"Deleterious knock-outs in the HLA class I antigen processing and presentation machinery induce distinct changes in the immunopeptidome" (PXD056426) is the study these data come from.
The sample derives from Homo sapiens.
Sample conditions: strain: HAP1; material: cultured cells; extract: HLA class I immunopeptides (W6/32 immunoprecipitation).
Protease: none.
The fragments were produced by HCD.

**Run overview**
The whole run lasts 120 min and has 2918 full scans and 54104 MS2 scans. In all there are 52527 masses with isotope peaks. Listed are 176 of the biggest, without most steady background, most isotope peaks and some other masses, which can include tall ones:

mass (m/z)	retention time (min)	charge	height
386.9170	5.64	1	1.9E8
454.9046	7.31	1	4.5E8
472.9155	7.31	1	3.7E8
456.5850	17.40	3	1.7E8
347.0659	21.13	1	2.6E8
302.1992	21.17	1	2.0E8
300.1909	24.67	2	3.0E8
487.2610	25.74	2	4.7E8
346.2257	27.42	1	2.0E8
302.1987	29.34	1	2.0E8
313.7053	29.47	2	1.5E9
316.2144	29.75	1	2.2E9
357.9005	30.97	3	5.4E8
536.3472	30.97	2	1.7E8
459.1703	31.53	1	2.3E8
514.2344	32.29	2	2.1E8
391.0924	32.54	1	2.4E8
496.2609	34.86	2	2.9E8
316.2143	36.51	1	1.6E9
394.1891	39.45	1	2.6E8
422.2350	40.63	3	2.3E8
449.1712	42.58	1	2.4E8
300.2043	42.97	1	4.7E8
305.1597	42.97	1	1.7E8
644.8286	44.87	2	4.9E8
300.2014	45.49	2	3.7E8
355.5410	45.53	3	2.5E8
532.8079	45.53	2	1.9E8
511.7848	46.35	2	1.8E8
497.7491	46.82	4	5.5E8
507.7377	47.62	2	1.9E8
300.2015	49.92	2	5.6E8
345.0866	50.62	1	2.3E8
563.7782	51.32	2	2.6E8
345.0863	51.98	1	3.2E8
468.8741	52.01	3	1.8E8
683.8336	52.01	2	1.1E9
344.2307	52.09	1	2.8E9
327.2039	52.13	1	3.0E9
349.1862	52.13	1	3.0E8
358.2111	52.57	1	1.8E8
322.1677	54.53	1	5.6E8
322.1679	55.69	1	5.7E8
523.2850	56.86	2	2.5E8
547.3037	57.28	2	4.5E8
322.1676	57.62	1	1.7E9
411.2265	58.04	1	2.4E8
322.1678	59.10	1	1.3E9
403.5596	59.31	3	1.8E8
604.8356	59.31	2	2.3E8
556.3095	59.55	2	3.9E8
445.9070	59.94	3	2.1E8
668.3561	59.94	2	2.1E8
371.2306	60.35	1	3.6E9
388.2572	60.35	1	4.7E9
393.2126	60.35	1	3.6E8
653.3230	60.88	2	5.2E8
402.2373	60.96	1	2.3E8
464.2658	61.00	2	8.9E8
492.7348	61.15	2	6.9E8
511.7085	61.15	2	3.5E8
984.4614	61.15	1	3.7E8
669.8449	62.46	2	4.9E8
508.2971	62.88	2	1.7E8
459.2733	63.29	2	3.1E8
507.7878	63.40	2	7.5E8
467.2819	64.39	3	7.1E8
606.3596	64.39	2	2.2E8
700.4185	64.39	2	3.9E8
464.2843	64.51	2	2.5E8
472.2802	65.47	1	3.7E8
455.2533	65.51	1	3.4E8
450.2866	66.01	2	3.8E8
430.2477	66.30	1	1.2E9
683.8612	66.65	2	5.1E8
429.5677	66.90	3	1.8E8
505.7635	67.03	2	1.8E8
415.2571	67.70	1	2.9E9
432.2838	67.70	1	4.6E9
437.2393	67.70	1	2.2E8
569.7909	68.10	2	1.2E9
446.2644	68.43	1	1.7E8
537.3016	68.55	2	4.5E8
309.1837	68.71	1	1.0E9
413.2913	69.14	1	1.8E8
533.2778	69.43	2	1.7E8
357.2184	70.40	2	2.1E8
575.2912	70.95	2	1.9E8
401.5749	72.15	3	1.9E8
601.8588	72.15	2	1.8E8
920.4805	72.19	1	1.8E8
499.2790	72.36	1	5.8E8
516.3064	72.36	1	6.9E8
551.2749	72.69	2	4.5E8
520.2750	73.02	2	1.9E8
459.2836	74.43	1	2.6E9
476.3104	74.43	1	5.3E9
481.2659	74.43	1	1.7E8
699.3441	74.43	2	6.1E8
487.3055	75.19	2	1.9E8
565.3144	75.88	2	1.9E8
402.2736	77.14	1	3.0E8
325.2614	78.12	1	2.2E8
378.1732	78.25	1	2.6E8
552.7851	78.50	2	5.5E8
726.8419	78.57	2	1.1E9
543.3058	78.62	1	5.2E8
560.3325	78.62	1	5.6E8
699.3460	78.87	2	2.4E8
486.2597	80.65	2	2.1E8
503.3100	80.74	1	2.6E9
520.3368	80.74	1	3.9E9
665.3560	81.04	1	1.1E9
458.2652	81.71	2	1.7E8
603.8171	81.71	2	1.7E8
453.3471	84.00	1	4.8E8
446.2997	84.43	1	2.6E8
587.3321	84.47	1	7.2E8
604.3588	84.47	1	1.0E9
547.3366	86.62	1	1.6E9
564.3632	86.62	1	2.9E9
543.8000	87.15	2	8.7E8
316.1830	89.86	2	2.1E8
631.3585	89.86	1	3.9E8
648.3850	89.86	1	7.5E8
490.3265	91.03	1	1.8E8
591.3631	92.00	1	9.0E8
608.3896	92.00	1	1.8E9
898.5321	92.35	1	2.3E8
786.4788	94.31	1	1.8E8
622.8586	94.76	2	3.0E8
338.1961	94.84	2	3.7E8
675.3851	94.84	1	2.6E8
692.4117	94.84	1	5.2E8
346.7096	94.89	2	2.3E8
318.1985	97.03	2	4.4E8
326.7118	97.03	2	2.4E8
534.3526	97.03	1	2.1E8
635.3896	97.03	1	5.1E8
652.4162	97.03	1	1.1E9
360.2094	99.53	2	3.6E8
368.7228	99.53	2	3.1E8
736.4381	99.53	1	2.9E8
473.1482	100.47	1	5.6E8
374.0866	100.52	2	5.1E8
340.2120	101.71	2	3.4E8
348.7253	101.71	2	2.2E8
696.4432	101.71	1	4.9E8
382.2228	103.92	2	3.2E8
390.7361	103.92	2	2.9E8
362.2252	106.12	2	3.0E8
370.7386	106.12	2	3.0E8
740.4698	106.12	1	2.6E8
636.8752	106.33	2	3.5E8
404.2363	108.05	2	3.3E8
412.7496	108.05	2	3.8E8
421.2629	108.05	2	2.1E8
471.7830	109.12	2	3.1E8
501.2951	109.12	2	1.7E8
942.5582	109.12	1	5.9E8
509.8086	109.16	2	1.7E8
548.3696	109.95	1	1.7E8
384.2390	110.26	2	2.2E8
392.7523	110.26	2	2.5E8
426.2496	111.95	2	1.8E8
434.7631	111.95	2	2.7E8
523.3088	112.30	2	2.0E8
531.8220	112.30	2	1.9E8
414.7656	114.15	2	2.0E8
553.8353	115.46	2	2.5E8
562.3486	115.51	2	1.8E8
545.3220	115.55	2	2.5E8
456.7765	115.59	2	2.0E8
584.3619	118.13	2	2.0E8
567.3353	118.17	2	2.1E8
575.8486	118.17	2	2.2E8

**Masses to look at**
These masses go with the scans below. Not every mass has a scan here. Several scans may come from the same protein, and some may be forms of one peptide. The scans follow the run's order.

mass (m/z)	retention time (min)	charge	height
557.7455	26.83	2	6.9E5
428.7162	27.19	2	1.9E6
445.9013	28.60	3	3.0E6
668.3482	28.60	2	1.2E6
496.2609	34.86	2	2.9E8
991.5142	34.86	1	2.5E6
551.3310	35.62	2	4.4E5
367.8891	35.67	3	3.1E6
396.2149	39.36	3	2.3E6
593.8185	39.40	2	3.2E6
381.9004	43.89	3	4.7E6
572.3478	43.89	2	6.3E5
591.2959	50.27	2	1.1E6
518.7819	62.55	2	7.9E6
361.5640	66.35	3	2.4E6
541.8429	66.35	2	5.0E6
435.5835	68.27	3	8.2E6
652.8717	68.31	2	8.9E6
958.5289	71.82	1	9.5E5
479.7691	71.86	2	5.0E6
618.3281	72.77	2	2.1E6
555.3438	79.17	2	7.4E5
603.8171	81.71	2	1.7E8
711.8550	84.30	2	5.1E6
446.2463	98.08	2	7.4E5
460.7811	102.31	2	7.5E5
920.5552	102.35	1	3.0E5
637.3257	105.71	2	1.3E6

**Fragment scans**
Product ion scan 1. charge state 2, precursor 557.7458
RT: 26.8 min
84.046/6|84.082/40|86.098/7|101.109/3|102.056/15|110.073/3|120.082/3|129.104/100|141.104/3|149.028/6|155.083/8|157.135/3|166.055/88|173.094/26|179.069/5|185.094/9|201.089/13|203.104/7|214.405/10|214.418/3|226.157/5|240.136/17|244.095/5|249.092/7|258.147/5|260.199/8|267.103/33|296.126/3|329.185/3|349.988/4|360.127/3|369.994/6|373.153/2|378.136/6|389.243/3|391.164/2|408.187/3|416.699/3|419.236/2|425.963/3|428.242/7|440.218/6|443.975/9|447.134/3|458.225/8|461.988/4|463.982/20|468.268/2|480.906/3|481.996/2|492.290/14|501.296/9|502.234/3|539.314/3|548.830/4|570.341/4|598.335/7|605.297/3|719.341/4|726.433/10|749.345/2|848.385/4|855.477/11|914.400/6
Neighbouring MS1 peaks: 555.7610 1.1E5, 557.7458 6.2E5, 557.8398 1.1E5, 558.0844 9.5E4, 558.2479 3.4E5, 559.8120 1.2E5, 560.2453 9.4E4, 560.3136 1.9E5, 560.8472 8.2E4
Peak assignments: immonium E-H2O = 84.046 | immonium K-NH3 = 84.082 | immonium K = 101.109 | immonium E = 102.056 | immonium F = 120.082 | y1 = 166.055 | a2 = 173.094 | b2 = 201.089 | y2-CH4SO = 203.104 | y2-H2O = 249.092 | y2 = 267.103 | b3 = 329.185 | int(EFN-H2O) = 373.153 | y3-H2O = 378.136 | int(EFN) = 391.164 | b4-H2O = 440.218 | b4 = 458.225 | b5 = 605.297 | b6 = 719.341 | b7 = 848.385 | y7 = 914.400
Ranked matches:
* AEKEFNETM[Oxidation]: very high

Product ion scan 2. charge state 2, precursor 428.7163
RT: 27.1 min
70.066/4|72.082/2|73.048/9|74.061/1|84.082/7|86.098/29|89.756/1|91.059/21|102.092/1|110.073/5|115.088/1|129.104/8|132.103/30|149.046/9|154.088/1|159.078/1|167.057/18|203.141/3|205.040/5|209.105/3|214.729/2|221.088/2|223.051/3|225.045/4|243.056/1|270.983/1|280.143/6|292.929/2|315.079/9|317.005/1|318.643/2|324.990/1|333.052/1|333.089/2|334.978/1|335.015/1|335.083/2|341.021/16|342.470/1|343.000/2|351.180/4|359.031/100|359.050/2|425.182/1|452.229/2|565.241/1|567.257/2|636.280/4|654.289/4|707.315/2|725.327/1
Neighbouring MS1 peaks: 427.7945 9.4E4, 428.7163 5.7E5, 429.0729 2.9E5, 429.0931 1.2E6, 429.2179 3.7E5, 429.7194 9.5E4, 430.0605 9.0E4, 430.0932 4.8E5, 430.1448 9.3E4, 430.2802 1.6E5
Peak assignments: immonium T = 74.061 | immonium L/I = 86.098 | immonium H = 110.073 | a2 = 115.088 | y1 = 132.103 | y2 = 203.141 | b3 = 280.143 | b7-H2O(2+) = 318.643 | b4 = 351.180 | int(HATD) = 425.182 | b5 = 452.229 | b6 = 567.257 | b7-H2O = 636.280 | b7 = 654.289 | b8-H2O = 707.315 | b8 = 725.327
Ranked matches:
* AAHATDSAL: very high

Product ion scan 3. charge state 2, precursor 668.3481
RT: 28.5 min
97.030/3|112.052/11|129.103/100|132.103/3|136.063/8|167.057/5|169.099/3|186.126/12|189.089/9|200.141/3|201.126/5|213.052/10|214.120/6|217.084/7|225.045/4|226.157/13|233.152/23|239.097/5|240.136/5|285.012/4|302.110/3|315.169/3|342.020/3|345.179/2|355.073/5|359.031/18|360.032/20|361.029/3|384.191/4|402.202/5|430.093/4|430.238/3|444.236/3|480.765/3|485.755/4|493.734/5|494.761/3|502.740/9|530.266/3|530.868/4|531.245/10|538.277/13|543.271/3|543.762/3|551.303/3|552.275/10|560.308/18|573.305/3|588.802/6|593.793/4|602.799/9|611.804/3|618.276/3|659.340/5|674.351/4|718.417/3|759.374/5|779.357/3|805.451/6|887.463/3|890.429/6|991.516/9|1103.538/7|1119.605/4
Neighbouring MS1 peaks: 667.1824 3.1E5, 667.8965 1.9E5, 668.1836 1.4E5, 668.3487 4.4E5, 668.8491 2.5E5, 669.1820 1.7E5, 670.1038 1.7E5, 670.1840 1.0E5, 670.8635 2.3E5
Peak assignments: y1 = 132.103 | a2 = 189.089 | b2 = 217.084 | y2 = 233.152 | int(EKG) = 315.169 | b3 = 345.179 | b4-H2O = 384.191 | b4 = 402.202 | b10-H2O(2+) = 493.734 | b10(2+) = 502.740 | b5 = 531.245 | b11-H2O(2+) = 543.271 | b11-NH3(2+) = 543.762 | y11-H2O(2+) = 551.303 | b11(2+) = 552.275 | y11(2+) = 560.308 | b12-H2O(2+) = 593.793 | b12(2+) = 602.799 | b6 = 618.276 | precursor-H2O(2+) = 659.340 | y7 = 718.417 | y8 = 805.451 | b9 = 890.429 | y10 = 991.516 | b11 = 1103.538 | y11 = 1119.605
Ranked matches:
* SEKGESSGKNVTL: very high

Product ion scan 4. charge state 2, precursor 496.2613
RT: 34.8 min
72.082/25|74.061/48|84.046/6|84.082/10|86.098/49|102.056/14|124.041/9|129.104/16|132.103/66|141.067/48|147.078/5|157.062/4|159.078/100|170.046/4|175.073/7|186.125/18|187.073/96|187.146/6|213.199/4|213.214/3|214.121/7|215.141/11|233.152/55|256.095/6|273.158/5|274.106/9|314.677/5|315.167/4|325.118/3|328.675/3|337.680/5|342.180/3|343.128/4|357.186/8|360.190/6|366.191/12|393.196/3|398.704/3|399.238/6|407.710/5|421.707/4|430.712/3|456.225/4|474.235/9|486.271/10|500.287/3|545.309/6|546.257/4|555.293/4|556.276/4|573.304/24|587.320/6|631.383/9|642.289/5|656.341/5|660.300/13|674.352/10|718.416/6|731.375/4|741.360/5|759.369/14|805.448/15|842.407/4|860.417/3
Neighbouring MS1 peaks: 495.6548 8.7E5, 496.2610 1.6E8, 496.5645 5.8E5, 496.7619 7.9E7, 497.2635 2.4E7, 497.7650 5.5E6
Relative to scan 3, the neutral mass is about 344.17 Da lighter. Recurring here: scan 3's y1, y2, y7 and y8. Shifted by that mass, divided by the ion's charge: that scan's b5 to 187.073 (b2 here), b6 to 274.106 (b3 here), b9 to 546.257 (b6 here), b11 to 759.369 (b8 here), b12(2+) to 430.712 (b9(2+) here).
Peak assignments: immonium V = 72.082 | immonium T = 74.061 | immonium E-H2O = 84.046 | immonium K-NH3 = 84.082 | immonium L/I = 86.098 | immonium E = 102.056 | y1 = 132.103 | int(SS-CO) = 147.078 | int(SS-H2O) = 157.062 | a2 = 159.078 | int(SS) = 175.073 | int(GK) = 186.125 | b2 = 187.073 | int(NV) = 214.121 | y2-H2O = 215.141 | y2 = 233.152 | b3-H2O = 256.095 | int(SGK) = 273.158 | b3 = 274.106 | int(NVT) = 315.167 | b4-H2O = 343.128 | int(SSGK) = 360.190 | int(GKNV) = 399.238 | b9-H2O(2+) = 421.707 | b9(2+) = 430.712 | b6 = 546.257 | y6 = 631.383 | b7-H2O = 642.289 | b7 = 660.300 | y7 = 718.416 | a8 = 731.375 | b8-H2O = 741.360 | b8 = 759.369 | y8 = 805.448 | b9-H2O = 842.407 | b9 = 860.417
Ranked matches:
* GESSGKNVTL: very high

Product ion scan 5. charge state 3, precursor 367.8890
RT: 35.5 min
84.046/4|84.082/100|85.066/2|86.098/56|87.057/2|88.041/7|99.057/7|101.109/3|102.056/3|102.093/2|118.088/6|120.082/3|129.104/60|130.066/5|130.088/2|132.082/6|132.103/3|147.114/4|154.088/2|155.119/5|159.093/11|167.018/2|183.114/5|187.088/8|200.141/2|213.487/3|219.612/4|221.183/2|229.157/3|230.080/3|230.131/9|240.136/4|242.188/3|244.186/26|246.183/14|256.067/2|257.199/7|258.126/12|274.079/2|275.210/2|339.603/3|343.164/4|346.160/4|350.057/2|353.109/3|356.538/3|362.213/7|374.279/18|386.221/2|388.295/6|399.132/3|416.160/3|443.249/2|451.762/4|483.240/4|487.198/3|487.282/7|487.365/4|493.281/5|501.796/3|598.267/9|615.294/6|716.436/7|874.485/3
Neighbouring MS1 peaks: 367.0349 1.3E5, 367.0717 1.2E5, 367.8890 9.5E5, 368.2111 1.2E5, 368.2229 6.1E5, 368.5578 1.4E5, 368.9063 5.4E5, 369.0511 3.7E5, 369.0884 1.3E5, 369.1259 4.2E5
Peak assignments: immonium K-NH3 = 84.082 | immonium L/I = 86.098 | immonium N = 87.057 | immonium D = 88.041 | a1 = 101.109 | y1 = 118.088 | immonium W = 159.093 | b2-NH3 = 183.114 | b2 = 200.141 | y2-NH3 = 229.157 | y4(2+) = 244.186 | y2 = 246.183 | int(NDI) = 343.164 | precursor-NH3(3+) = 362.213 | y3 = 374.279 | b3 = 386.221 | int(WND) = 416.160 | y7-NH3(2+) = 443.249 | y7(2+) = 451.762 | b4-NH3 = 483.240 | int(AWND) = 487.198 | y8(2+) = 487.282 | y4 = 487.365 | b5-NH3 = 598.267 | b5 = 615.294 | y6 = 716.436
Ranked matches:
* KAWNDIKKV: very high

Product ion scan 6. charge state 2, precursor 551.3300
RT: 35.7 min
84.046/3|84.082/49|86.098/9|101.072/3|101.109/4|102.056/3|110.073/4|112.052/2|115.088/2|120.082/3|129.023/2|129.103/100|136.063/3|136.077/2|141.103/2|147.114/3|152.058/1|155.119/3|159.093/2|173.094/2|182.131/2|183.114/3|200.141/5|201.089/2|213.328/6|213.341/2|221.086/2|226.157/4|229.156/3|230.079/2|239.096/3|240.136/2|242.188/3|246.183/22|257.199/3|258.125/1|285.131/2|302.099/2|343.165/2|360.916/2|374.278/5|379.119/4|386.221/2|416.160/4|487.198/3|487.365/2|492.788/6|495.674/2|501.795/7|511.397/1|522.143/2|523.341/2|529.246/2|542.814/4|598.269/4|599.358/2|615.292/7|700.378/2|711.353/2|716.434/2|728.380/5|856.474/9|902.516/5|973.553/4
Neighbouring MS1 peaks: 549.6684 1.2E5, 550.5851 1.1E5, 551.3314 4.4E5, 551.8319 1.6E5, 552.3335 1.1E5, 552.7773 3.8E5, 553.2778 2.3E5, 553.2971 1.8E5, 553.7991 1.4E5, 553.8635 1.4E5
Same neutral mass as scan 5, at another charge and at about the same time. Shared peaks include scan 5's b2, b3, b5, y2, y3, y4 and y6.
Peak assignments: immonium K-NH3 = 84.082 | immonium L/I = 86.098 | a1 = 101.109 | immonium W = 159.093 | b2-H2O = 182.131 | b2-NH3 = 183.114 | b2 = 200.141 | y2-NH3 = 229.156 | y2 = 246.183 | int(NDI) = 343.165 | y3 = 374.278 | b3 = 386.221 | int(WND) = 416.160 | int(AWND) = 487.198 | y4 = 487.365 | b8(2+) = 492.788 | int(WNDI) = 529.246 | precursor-NH3(2+) = 542.814 | b5-NH3 = 598.269 | b5 = 615.292 | a6 = 700.378 | b6-NH3 = 711.353 | y6 = 716.434 | b6 = 728.380 | b7 = 856.474 | y7 = 902.516 | y8 = 973.553
Ranked matches:
* KAWNDIKKV: very high

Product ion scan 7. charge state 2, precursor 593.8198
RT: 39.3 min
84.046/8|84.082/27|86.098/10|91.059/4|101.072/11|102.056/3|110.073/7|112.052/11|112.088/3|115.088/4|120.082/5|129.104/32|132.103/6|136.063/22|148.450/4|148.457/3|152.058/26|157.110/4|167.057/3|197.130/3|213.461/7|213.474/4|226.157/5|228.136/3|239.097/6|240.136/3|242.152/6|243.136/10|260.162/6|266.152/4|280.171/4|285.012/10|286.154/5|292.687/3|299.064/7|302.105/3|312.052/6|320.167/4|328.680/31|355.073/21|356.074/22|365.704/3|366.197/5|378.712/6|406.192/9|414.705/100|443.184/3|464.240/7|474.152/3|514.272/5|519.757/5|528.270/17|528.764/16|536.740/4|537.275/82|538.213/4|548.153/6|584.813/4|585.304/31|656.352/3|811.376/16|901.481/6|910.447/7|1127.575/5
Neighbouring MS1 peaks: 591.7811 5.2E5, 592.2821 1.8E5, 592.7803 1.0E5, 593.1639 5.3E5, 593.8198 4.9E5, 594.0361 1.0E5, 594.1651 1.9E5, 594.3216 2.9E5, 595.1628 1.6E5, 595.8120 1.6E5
Peak assignments: immonium E-H2O = 84.046 | immonium L/I = 86.098 | immonium Q = 101.072 | immonium E = 102.056 | immonium R-NH3 = 112.088 | y1 = 132.103 | y2-H2O = 242.152 | y2-NH3 = 243.136 | y2 = 260.162 | b2 = 286.154 | b5-NH3(2+) = 320.167 | b5(2+) = 328.680 | b7-NH3(2+) = 406.192 | b7(2+) = 414.705 | b8(2+) = 464.240 | b9-NH3(2+) = 519.757 | b9(2+) = 528.270 | b9(2+) 13C = 528.764 | precursor-H2O(2+) = 584.813 | precursor-NH3(2+) = 585.304 | b5 = 656.352 | b7-NH3 = 811.376 | y8 = 901.481 | b8-NH3 = 910.447
Ranked matches:
* REVRDGDVQL: very high

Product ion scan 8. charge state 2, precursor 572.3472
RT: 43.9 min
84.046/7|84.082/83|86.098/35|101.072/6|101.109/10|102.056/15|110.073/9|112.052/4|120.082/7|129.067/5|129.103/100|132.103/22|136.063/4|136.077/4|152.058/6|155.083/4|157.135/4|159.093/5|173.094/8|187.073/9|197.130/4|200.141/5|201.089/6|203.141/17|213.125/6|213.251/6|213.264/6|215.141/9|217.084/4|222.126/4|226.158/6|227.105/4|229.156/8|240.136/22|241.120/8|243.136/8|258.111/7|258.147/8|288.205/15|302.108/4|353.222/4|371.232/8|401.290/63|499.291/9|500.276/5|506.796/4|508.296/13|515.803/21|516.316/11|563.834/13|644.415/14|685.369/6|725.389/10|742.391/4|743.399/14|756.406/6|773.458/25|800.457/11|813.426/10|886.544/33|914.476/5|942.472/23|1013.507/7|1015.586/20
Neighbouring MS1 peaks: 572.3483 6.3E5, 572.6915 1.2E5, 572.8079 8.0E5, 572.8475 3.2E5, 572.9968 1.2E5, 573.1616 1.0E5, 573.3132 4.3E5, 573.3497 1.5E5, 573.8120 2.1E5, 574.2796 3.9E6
Peak assignments: immonium E-H2O = 84.046 | immonium K-NH3 = 84.082 | immonium L/I = 86.098 | a1 = 101.109 | immonium E = 102.056 | y1 = 132.103 | int(EI-CO) = 215.141 | b2-H2O = 240.136 | b2-NH3 = 241.120 | int(EI) = 243.136 | b2 = 258.147 | y2 = 288.205 | b3-H2O = 353.222 | b3 = 371.232 | y3 = 401.290 | y4-NH3 = 499.291 | b4 = 500.276 | b8(2+) = 506.796 | y8(2+) = 508.296 | y4 = 516.316 | precursor-NH3(2+) = 563.834 | y5 = 644.415 | b6-H2O = 725.389 | b6 = 743.399 | y6 = 773.458 | y7 = 886.544 | y8 = 1015.586
Ranked matches:
* KEIEKDLRL: very high

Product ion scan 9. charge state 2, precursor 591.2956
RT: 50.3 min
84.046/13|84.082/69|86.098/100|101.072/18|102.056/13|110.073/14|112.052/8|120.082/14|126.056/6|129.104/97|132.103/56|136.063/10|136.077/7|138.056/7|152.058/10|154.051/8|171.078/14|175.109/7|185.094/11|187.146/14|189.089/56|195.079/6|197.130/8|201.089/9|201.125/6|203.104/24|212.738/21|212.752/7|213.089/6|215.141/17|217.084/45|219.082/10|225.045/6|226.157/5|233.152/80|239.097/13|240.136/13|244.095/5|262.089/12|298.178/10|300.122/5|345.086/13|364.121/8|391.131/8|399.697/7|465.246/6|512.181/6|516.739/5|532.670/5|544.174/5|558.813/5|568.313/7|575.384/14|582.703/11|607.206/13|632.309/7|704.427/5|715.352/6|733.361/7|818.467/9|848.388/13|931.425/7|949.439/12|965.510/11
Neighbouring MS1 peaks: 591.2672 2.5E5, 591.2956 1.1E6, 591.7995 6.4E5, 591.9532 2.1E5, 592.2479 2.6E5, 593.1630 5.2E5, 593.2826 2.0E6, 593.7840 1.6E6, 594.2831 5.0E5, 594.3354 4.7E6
Peak assignments: immonium E-H2O = 84.046 | immonium K-NH3 = 84.082 | immonium L/I = 86.098 | immonium E = 102.056 | y1 = 132.103 | int(TT-CO) = 175.109 | int(TT-H2O) = 185.094 | a2 = 189.089 | int(TT) = 203.104 | y2-H2O = 215.141 | b2 = 217.084 | y2 = 233.152 | int(NE) = 244.095 | int(M[Oxidation]N) = 262.089 | b3-CH4SO = 300.122 | b3 = 364.121 | int(EM[Oxidation]N) = 391.131 | b9-H2O(2+) = 516.739 | y5 = 575.384 | b5 = 607.206 | y6 = 704.427 | y7 = 818.467 | b7 = 848.388 | b8-H2O = 931.425 | b8 = 949.439 | y8 = 965.510
Ranked matches:
* SEM[Oxidation]NEKLTTL: very high

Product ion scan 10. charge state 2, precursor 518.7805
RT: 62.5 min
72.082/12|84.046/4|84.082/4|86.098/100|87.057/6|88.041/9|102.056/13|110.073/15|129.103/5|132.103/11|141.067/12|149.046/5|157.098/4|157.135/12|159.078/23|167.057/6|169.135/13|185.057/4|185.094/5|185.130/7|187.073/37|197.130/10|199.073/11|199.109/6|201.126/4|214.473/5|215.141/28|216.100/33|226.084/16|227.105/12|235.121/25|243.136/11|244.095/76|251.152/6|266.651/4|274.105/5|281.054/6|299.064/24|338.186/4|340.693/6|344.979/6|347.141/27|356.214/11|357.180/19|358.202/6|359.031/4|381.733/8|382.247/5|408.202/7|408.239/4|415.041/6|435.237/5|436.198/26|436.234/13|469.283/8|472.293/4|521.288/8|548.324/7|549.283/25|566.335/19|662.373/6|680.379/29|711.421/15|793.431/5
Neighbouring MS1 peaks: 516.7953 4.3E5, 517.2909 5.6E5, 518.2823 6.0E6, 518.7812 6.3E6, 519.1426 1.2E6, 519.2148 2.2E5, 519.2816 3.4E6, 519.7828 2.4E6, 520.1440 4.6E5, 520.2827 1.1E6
Peak assignments: immonium E-H2O = 84.046 | immonium L/I = 86.098 | a1 = 87.057 | immonium E = 102.056 | immonium H = 110.073 | y1 = 132.103 | a2 = 216.100 | b2-H2O = 226.084 | b2 = 244.095 | int(SHI) = 338.186 | y6(2+) = 340.693 | b3 = 357.180 | y3 = 382.247 | int(PNSH) = 436.198 | y4 = 469.283 | int(PNSHI) = 549.283 | y6-H2O = 662.373 | y6 = 680.379
Ranked matches:
* NEIPNSHIL: very high

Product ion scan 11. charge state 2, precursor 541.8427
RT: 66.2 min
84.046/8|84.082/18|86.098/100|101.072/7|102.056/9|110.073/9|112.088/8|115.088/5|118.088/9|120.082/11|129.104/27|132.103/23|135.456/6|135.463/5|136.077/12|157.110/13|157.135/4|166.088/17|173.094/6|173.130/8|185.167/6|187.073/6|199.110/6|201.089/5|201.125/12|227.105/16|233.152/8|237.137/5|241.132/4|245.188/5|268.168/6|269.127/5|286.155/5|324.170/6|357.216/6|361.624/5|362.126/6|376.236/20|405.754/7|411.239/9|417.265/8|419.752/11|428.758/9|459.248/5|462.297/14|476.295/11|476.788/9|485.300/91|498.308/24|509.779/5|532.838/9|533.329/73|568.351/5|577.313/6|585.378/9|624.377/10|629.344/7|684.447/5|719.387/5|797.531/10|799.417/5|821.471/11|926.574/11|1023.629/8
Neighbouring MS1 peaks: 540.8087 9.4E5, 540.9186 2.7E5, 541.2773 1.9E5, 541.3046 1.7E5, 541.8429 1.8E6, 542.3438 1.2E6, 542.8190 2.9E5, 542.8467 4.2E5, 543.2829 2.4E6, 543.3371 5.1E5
Peak assignments: immonium E-H2O = 84.046 | immonium L/I = 86.098 | immonium E = 102.056 | immonium R-NH3 = 112.088 | y1 = 132.103 | int(SI-CO) = 173.130 | int(SI) = 201.125 | y2 = 245.188 | b2-NH3 = 269.127 | b2 = 286.155 | b6(2+) = 376.236 | b7-NH3(2+) = 411.239 | b7(2+) = 419.752 | b8(2+) = 476.295 | b4 = 498.308 | precursor-H2O(2+) = 532.838 | precursor-NH3(2+) = 533.329 | y5-NH3 = 568.351 | y5 = 585.378 | y6 = 684.447 | y7 = 797.531 | b7-NH3 = 821.471 | y8 = 926.574
Ranked matches:
* RELVPRSIL: very high

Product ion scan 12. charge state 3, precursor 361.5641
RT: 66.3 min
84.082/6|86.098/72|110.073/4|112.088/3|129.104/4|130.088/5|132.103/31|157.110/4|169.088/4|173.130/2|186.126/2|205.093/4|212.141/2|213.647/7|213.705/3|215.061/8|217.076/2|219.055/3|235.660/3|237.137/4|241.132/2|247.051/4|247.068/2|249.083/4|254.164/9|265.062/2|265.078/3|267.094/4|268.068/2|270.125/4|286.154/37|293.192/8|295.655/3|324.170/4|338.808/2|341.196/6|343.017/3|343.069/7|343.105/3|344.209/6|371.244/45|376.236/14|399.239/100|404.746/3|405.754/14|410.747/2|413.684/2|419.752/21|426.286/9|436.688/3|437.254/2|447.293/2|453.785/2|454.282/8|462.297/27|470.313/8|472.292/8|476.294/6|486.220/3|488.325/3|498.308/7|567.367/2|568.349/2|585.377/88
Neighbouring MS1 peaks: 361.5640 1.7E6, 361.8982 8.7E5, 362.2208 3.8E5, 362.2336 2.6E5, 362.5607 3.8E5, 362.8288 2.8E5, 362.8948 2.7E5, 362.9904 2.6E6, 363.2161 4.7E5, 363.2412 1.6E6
The same neutral mass as scan 11, in a different charge state and at about the same time. The peaks in common include that scan's b2, b4, b6(2+), b7(2+), b8(2+), y1 and y5.
Peak assignments: immonium L/I = 86.098 | immonium R-NH3 = 112.088 | y1 = 132.103 | y4-H2O(2+) = 235.660 | int(PR) = 254.164 | b2 = 286.154 | y5(2+) = 293.192 | int(PRS) = 341.196 | a3 = 371.244 | b6(2+) = 376.236 | b3 = 399.239 | b7-H2O(2+) = 410.747 | b7(2+) = 419.752 | int(PRSI) = 454.282 | y4-H2O = 470.313 | b8(2+) = 476.294 | y4 = 488.325 | b4 = 498.308 | y5-H2O = 567.367 | y5-NH3 = 568.349 | y5 = 585.377
Ranked matches:
* RELVPRSIL: very high

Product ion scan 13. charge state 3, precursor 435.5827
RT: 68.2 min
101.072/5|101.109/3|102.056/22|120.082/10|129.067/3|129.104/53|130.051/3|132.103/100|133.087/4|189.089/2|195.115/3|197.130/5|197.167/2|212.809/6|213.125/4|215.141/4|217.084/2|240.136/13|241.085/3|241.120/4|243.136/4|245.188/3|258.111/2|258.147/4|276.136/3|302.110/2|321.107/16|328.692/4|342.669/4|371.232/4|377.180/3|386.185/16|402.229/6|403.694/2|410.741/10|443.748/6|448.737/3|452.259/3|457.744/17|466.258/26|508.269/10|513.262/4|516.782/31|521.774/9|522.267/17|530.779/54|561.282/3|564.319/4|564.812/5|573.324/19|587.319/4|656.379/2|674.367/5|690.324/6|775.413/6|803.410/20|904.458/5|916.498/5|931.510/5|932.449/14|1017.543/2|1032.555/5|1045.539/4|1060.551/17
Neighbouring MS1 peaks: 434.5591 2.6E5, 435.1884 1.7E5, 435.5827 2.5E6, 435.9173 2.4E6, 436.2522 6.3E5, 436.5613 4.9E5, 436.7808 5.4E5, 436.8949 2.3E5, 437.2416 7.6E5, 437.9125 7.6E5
Peak assignments: immonium Q = 101.072 | a1 = 101.109 | immonium E = 102.056 | immonium F = 120.082 | y1 = 132.103 | int(EI-CO) = 215.141 | b2-H2O = 240.136 | b2-NH3 = 241.120 | int(EI) = 243.136 | y2 = 245.188 | int(QE) = 258.111 | b2 = 258.147 | int(FQ) = 276.136 | b5(2+) = 328.692 | b3 = 371.232 | b6(2+) = 402.229 | b7-NH3(2+) = 457.744 | b7(2+) = 466.258 | b8-H2O(2+) = 521.774 | b8-NH3(2+) = 522.267 | b8(2+) = 530.779 | int(ERFQ) = 561.282 | b9(2+) = 587.319 | b5 = 656.379 | y7-H2O = 916.498 | b7 = 931.510 | a8 = 1032.555 | b8 = 1060.551
Ranked matches:
* KEIERFQEIL: very high

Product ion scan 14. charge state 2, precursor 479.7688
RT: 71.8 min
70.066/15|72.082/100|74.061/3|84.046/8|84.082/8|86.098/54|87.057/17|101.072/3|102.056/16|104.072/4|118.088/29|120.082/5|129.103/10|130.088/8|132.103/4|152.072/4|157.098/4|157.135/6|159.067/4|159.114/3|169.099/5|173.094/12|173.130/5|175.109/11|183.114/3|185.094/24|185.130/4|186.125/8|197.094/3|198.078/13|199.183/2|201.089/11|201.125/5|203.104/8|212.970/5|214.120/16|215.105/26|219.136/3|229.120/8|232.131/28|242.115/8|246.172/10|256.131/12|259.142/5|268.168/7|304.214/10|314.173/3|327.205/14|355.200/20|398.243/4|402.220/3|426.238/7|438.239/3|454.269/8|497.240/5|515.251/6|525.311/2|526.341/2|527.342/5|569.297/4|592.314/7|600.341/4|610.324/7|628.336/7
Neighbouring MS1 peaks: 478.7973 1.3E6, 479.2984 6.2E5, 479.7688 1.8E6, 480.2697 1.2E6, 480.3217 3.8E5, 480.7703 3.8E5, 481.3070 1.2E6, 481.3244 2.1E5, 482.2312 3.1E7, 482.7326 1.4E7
Peak assignments: immonium P = 70.066 | immonium V = 72.082 | a1 = 74.061 | immonium L/I = 86.098 | immonium N = 87.057 | y1 = 118.088 | int(AP) = 169.099 | int(TA) = 173.094 | a2 = 175.109 | b2-H2O = 185.094 | b2 = 203.104 | y2-H2O = 214.120 | y2-NH3 = 215.105 | y2 = 232.131 | int(PSG) = 242.115 | b3-H2O = 256.131 | y3-NH3 = 314.173 | int(IVN) = 327.205 | int(PSGI) = 355.200 | int(PSGIV) = 454.269 | b6-H2O = 497.240 | b6 = 515.251 | a7 = 600.341 | b7-H2O = 610.324 | b7 = 628.336
Ranked matches:
* TTAPSGIVNV: very high

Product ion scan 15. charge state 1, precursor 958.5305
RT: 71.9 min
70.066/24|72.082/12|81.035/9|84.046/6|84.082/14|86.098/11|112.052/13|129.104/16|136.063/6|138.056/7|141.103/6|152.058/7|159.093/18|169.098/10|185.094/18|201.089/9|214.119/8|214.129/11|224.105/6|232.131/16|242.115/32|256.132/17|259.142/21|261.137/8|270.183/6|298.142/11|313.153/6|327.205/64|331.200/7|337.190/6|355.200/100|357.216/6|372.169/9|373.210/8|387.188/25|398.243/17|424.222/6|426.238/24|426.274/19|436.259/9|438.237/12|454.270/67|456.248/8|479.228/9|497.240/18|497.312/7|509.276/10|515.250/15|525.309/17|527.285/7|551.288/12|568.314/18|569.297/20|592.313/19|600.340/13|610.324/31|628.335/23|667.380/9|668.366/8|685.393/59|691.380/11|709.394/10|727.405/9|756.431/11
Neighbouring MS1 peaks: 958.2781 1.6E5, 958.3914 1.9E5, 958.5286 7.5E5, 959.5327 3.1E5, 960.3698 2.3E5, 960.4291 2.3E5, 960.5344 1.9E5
Same neutral mass as scan 14, in a different charge state and at about the same time. Recurring here: scan 14's b6, b7 and y2.
Peak assignments: immonium P = 70.066 | immonium V = 72.082 | immonium L/I = 86.098 | y2-H2O = 214.119 | int(PSG-H2O) = 224.105 | y2 = 232.131 | int(PSG) = 242.115 | int(APS) = 256.132 | int(GIV) = 270.183 | int(APSG) = 313.153 | int(IVN) = 327.205 | y3 = 331.200 | int(PSGI) = 355.200 | int(SGIV) = 357.216 | y4-H2O = 426.274 | int(PSGIV) = 454.270 | b6-H2O = 497.240 | b6 = 515.250 | int(PSGIVN) = 568.314 | a7 = 600.340 | b7-H2O = 610.324 | b7 = 628.335 | y7-H2O = 667.380 | y7-NH3 = 668.366 | y7 = 685.393 | b8-H2O = 709.394 | b8 = 727.405 | y8 = 756.431
Ranked matches:
* TTAPSGIVNV: very high

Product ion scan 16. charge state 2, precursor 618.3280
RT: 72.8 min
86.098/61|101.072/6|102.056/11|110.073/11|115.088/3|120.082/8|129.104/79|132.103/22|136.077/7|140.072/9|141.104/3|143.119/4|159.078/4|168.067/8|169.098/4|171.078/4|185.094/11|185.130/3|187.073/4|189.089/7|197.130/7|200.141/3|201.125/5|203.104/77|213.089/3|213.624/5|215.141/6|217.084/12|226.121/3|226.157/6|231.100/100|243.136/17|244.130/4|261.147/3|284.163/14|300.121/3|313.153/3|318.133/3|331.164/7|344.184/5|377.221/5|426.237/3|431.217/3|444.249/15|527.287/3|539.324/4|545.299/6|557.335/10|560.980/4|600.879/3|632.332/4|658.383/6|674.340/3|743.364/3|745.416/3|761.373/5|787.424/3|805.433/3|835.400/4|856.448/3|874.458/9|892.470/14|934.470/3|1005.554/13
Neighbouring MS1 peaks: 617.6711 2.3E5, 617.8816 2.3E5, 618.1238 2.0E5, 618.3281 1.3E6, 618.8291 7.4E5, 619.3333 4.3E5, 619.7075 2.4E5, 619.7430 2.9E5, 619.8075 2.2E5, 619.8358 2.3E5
Peak assignments: immonium L/I = 86.098 | immonium E = 102.056 | y1 = 132.103 | int(TS-H2O) = 171.078 | int(TS) = 189.089 | int(IT-H2O) = 197.130 | int(IS) = 201.125 | a2 = 203.104 | b2-H2O = 213.089 | int(IT) = 215.141 | int(SE) = 217.084 | b2 = 231.100 | y2-H2O = 243.136 | int(DK) = 244.130 | y2 = 261.147 | int(TSE-H2O) = 300.121 | int(SDK-H2O) = 313.153 | int(TSE) = 318.133 | int(SDK) = 331.164 | b3 = 344.184 | b4 = 431.217 | int(ISDK) = 444.249 | b6 = 674.340 | b7 = 787.424 | y7 = 805.433 | y8-H2O = 874.458 | y8 = 892.470 | y9 = 1005.554
Ranked matches:
* TEISDKITSEL: very high

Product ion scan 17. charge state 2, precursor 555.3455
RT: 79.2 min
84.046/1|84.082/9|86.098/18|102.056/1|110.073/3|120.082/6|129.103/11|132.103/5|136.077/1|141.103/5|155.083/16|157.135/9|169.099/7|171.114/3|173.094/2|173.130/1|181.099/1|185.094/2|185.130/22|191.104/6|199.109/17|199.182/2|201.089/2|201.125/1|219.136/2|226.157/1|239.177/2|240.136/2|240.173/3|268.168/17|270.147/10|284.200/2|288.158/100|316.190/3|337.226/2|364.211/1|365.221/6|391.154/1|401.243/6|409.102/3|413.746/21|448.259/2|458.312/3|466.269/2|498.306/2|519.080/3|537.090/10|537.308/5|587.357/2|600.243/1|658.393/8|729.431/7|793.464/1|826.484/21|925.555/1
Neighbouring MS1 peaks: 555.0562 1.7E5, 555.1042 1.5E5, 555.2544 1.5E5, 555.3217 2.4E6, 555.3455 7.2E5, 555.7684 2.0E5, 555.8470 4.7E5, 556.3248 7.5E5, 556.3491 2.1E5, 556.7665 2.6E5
Peak assignments: immonium E-H2O = 84.046 | immonium L/I = 86.098 | immonium E = 102.056 | a2 = 157.135 | y2-H2O = 171.114 | b2 = 185.130 | int(PAA) = 240.136 | int(VPA) = 268.168 | b3 = 284.200 | y7(2+) = 365.221 | y8(2+) = 413.746 | y4 = 458.312 | y5 = 587.357 | y6 = 658.393 | y7 = 729.431 | y8 = 826.484 | y9 = 925.555
Ranked matches:
* ALVPAAEIRAV: very high

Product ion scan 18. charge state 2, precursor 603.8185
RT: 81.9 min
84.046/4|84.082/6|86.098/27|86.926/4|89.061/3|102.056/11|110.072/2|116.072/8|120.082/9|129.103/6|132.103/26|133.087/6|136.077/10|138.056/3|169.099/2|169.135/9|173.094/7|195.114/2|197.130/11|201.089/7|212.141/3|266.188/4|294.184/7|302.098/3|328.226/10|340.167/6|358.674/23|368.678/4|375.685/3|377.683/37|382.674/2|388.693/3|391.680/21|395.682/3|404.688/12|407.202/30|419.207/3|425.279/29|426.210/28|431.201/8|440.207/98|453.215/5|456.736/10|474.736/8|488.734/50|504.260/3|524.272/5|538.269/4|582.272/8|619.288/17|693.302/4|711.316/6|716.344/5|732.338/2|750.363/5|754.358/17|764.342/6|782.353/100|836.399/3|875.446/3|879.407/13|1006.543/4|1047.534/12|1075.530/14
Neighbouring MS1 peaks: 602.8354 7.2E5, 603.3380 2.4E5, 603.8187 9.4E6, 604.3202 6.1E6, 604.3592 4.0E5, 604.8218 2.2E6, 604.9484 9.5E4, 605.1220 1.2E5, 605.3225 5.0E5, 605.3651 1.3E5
Peak assignments: immonium E-H2O = 84.046 | immonium L/I = 86.098 | immonium E = 102.056 | immonium F = 120.082 | y1 = 132.103 | immonium Y = 136.077 | int(PV-CO) = 169.135 | a2 = 173.094 | int(PP) = 195.114 | int(PV) = 197.130 | b2 = 201.089 | int(PPV) = 294.184 | y3 = 328.226 | b6-H2O(2+) = 382.674 | b6(2+) = 391.680 | int(FRD) = 419.207 | y4 = 425.279 | b7-H2O(2+) = 431.201 | b7(2+) = 440.207 | b8(2+) = 488.734 | b4 = 504.260 | b9(2+) = 538.269 | int(FRDY) = 582.272 | b5 = 619.288 | a6 = 754.358 | b6-H2O = 764.342 | b6 = 782.353 | b7 = 879.407 | y8 = 1006.543 | a9 = 1047.534 | b9 = 1075.530
Ranked matches:
* AEFRDYPPVL: very high

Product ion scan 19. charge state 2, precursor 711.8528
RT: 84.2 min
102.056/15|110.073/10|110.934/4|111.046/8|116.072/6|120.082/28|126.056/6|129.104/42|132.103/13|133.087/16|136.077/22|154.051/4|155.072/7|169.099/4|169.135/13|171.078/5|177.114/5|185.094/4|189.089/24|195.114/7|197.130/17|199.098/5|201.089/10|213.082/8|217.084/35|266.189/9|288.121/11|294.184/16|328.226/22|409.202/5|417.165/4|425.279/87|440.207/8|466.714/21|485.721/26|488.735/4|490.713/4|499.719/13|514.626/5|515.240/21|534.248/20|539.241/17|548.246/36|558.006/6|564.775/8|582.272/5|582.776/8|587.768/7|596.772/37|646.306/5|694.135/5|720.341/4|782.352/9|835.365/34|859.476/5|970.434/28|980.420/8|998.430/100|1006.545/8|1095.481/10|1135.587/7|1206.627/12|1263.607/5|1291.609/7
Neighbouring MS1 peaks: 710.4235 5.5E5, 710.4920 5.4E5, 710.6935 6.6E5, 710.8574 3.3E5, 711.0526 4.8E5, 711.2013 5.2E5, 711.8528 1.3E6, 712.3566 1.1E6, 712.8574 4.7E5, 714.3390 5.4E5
Against scan 18, this peptide measures about 216.07 Da heavier. Shared peaks include that scan's y1, y3, y4 and y8. Shifted by that mass, divided by the ion's charge: scan 18's b2 to 417.165 (b4 here), b4 to 720.341 (b6 here), b5 to 835.365 (b7 here), b6 to 998.430 (b8 here), b6(2+) to 499.719 (b8(2+) here).
Peak assignments: immonium E = 102.056 | immonium F = 120.082 | y1 = 132.103 | immonium Y = 136.077 | int(PV-CO) = 169.135 | a2 = 189.089 | int(PP) = 195.114 | int(PV) = 197.130 | int(EA) = 201.089 | b2 = 217.084 | b3 = 288.121 | int(PPV) = 294.184 | y3 = 328.226 | b4 = 417.165 | y4 = 425.279 | b8-H2O(2+) = 490.713 | b8(2+) = 499.719 | b9-H2O(2+) = 539.241 | b9(2+) = 548.246 | int(FRDY) = 582.272 | b10-H2O(2+) = 587.768 | b10(2+) = 596.772 | b11(2+) = 646.306 | b6 = 720.341 | b7 = 835.365 | y7 = 859.476 | a8 = 970.434 | b8-H2O = 980.420 | b8 = 998.430 | y8 = 1006.545 | b9 = 1095.481 | y9 = 1135.587 | y10 = 1206.627 | a11 = 1263.607 | b11 = 1291.609
Ranked matches:
* SEAEFRDYPPVL: high

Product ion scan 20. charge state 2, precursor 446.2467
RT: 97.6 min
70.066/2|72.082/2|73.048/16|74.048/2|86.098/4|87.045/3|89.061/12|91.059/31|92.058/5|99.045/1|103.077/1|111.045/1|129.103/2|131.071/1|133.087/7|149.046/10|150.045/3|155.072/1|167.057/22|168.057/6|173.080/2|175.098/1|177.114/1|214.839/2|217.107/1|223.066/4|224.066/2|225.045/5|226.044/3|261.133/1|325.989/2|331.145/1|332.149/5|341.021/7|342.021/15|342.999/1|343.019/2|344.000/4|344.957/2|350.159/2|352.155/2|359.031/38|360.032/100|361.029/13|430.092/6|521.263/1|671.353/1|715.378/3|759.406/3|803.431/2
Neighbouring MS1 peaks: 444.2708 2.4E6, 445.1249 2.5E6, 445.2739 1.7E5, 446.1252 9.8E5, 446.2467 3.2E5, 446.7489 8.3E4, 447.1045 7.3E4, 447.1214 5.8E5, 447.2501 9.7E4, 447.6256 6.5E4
Peak assignments: no ion series assigned
Ranked matches: unassigned

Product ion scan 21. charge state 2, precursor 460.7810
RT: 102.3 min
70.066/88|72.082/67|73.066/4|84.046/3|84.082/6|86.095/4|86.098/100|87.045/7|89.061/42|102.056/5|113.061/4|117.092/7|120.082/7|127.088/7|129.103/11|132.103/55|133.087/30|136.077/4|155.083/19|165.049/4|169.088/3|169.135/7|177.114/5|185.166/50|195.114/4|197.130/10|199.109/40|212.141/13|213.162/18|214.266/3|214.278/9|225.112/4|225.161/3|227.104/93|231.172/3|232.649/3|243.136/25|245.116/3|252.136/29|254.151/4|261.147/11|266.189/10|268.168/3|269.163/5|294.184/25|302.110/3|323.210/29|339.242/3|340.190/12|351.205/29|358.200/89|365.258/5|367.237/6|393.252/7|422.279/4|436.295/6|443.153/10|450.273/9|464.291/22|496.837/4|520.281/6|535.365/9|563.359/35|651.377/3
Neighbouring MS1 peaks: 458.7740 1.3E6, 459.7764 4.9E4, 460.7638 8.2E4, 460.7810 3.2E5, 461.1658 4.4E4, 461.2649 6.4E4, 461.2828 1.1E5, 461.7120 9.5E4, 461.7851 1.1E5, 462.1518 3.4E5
Peak assignments: immonium P = 70.066 | immonium V = 72.082 | immonium E-H2O = 84.046 | immonium L/I = 86.098 | immonium E = 102.056 | int(GP-CO) = 127.088 | y1 = 132.103 | int(GP) = 155.083 | int(PV-CO) = 169.135 | a2 = 185.166 | int(PP) = 195.114 | int(PV) = 197.130 | int(PE-CO) = 199.109 | b2 = 213.162 | int(PE) = 227.104 | y2-H2O = 243.136 | int(GPP) = 252.136 | y2 = 261.147 | int(LGP) = 268.168 | int(PPV) = 294.184 | a4 = 339.242 | y3-H2O = 340.190 | int(GPPV) = 351.205 | y3 = 358.200 | b4 = 367.237 | a5 = 436.295 | b5 = 464.291 | int(PPVPE) = 520.281 | a6 = 535.365 | b6 = 563.359 | y6 = 651.377
Ranked matches:
* VLGPPVPEI: very high

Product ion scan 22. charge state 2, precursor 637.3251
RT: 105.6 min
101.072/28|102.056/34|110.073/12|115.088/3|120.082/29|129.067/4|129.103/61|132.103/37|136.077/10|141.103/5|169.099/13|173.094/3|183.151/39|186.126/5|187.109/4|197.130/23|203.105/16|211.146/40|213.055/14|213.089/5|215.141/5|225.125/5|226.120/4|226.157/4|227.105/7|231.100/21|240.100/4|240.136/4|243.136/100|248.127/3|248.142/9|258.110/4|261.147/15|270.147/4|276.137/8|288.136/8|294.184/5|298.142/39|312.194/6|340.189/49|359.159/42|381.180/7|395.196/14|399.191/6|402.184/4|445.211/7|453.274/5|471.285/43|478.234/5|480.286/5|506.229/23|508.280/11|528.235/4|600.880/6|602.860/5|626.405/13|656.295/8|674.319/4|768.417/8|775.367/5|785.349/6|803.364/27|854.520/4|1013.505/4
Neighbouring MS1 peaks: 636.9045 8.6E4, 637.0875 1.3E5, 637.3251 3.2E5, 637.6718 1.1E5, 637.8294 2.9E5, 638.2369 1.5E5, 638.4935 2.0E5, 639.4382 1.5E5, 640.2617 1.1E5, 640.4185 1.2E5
Peak assignments: immonium Q = 101.072 | immonium E = 102.056 | immonium F = 120.082 | y1 = 132.103 | int(PA-CO) = 141.103 | int(PA) = 169.099 | int(PL-CO) = 183.151 | a2 = 203.105 | int(PL) = 211.146 | b2-H2O = 213.089 | int(EP) = 227.105 | b2 = 231.100 | int(EQ-H2O) = 240.100 | y2-H2O = 243.136 | int(QF-CO) = 248.142 | int(EQ) = 258.110 | y2 = 261.147 | int(QF) = 276.137 | int(PAE) = 298.142 | int(EPL) = 340.189 | b3 = 359.159 | int(PAEP) = 395.196 | int(FPAE) = 445.211 | y4-H2O = 453.274 | y4 = 471.285 | a4 = 478.234 | b4 = 506.229 | int(PAEPL) = 508.280 | b6 = 674.319 | y7 = 768.417 | a7 = 775.367 | b7-H2O = 785.349 | b7 = 803.364 | b9 = 1013.505
Ranked matches:
* TEQFPAEPLEL: very high

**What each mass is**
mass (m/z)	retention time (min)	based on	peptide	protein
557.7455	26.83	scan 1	AEKEFNETM[Oxidation]	KDM4A
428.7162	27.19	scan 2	AAHATDSAL	SAP130
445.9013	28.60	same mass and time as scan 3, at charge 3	SEKGESSGKNVTL	RPL4
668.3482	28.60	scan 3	SEKGESSGKNVTL	RPL4
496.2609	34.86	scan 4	GESSGKNVTL	RPL4
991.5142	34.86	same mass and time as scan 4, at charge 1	GESSGKNVTL	RPL4
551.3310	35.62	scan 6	KAWNDIKKV	RPL4
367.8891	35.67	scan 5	KAWNDIKKV	RPL4
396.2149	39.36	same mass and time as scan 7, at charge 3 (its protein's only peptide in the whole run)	REVRDGDVQL	ALDH16A1 (rests on one peptide)
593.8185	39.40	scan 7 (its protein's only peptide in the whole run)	REVRDGDVQL	ALDH16A1 (rests on one peptide)
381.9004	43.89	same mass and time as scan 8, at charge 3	KEIEKDLRL	WASHC4
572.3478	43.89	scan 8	KEIEKDLRL	WASHC4
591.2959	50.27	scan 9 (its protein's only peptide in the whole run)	SEM[Oxidation]NEKLTTL	DDIAS (rests on one peptide)
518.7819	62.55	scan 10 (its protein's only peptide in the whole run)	NEIPNSHIL	CBS (rests on one peptide)
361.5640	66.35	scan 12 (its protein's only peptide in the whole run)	RELVPRSIL	LDB2 (rests on one peptide)
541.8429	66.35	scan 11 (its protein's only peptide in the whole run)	RELVPRSIL	LDB2 (rests on one peptide)
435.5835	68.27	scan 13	KEIERFQEIL	KIF18A
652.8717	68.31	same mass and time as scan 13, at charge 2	KEIERFQEIL	KIF18A
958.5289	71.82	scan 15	TTAPSGIVNV	TASOR2
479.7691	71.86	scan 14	TTAPSGIVNV	TASOR2
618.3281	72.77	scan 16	TEISDKITSEL	CKAP5
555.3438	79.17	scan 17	ALVPAAEIRAV	HID1
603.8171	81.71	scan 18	AEFRDYPPVL	SUPT6H
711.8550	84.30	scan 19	SEAEFRDYPPVL	SUPT6H
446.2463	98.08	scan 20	not assigned	-
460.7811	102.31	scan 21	VLGPPVPEI	SAP130
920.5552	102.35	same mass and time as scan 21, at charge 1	VLGPPVPEI	SAP130
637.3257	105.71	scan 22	TEQFPAEPLEL	SUPT6H

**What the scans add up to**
- Scans 2 and 21: 2 peptides of Histone deacetylase complex subunit SAP130 (SAP130, Q9H0E3). These scans cover residues 307-315 and 774-782 of its 1048 residues.
- Scans 3, 4, 5 and 6: 3 peptides of Large ribosomal subunit protein uL4 (RPL4, P36578). These scans cover residues 12-24 and 175-183 of its 427 residues.
- Scans 18, 19 and 22: 3 peptides of Transcription elongation factor SPT6 (SUPT6H, Q7KZ85). These scans cover residues 559-569 and 899-910 of its 1726 residues.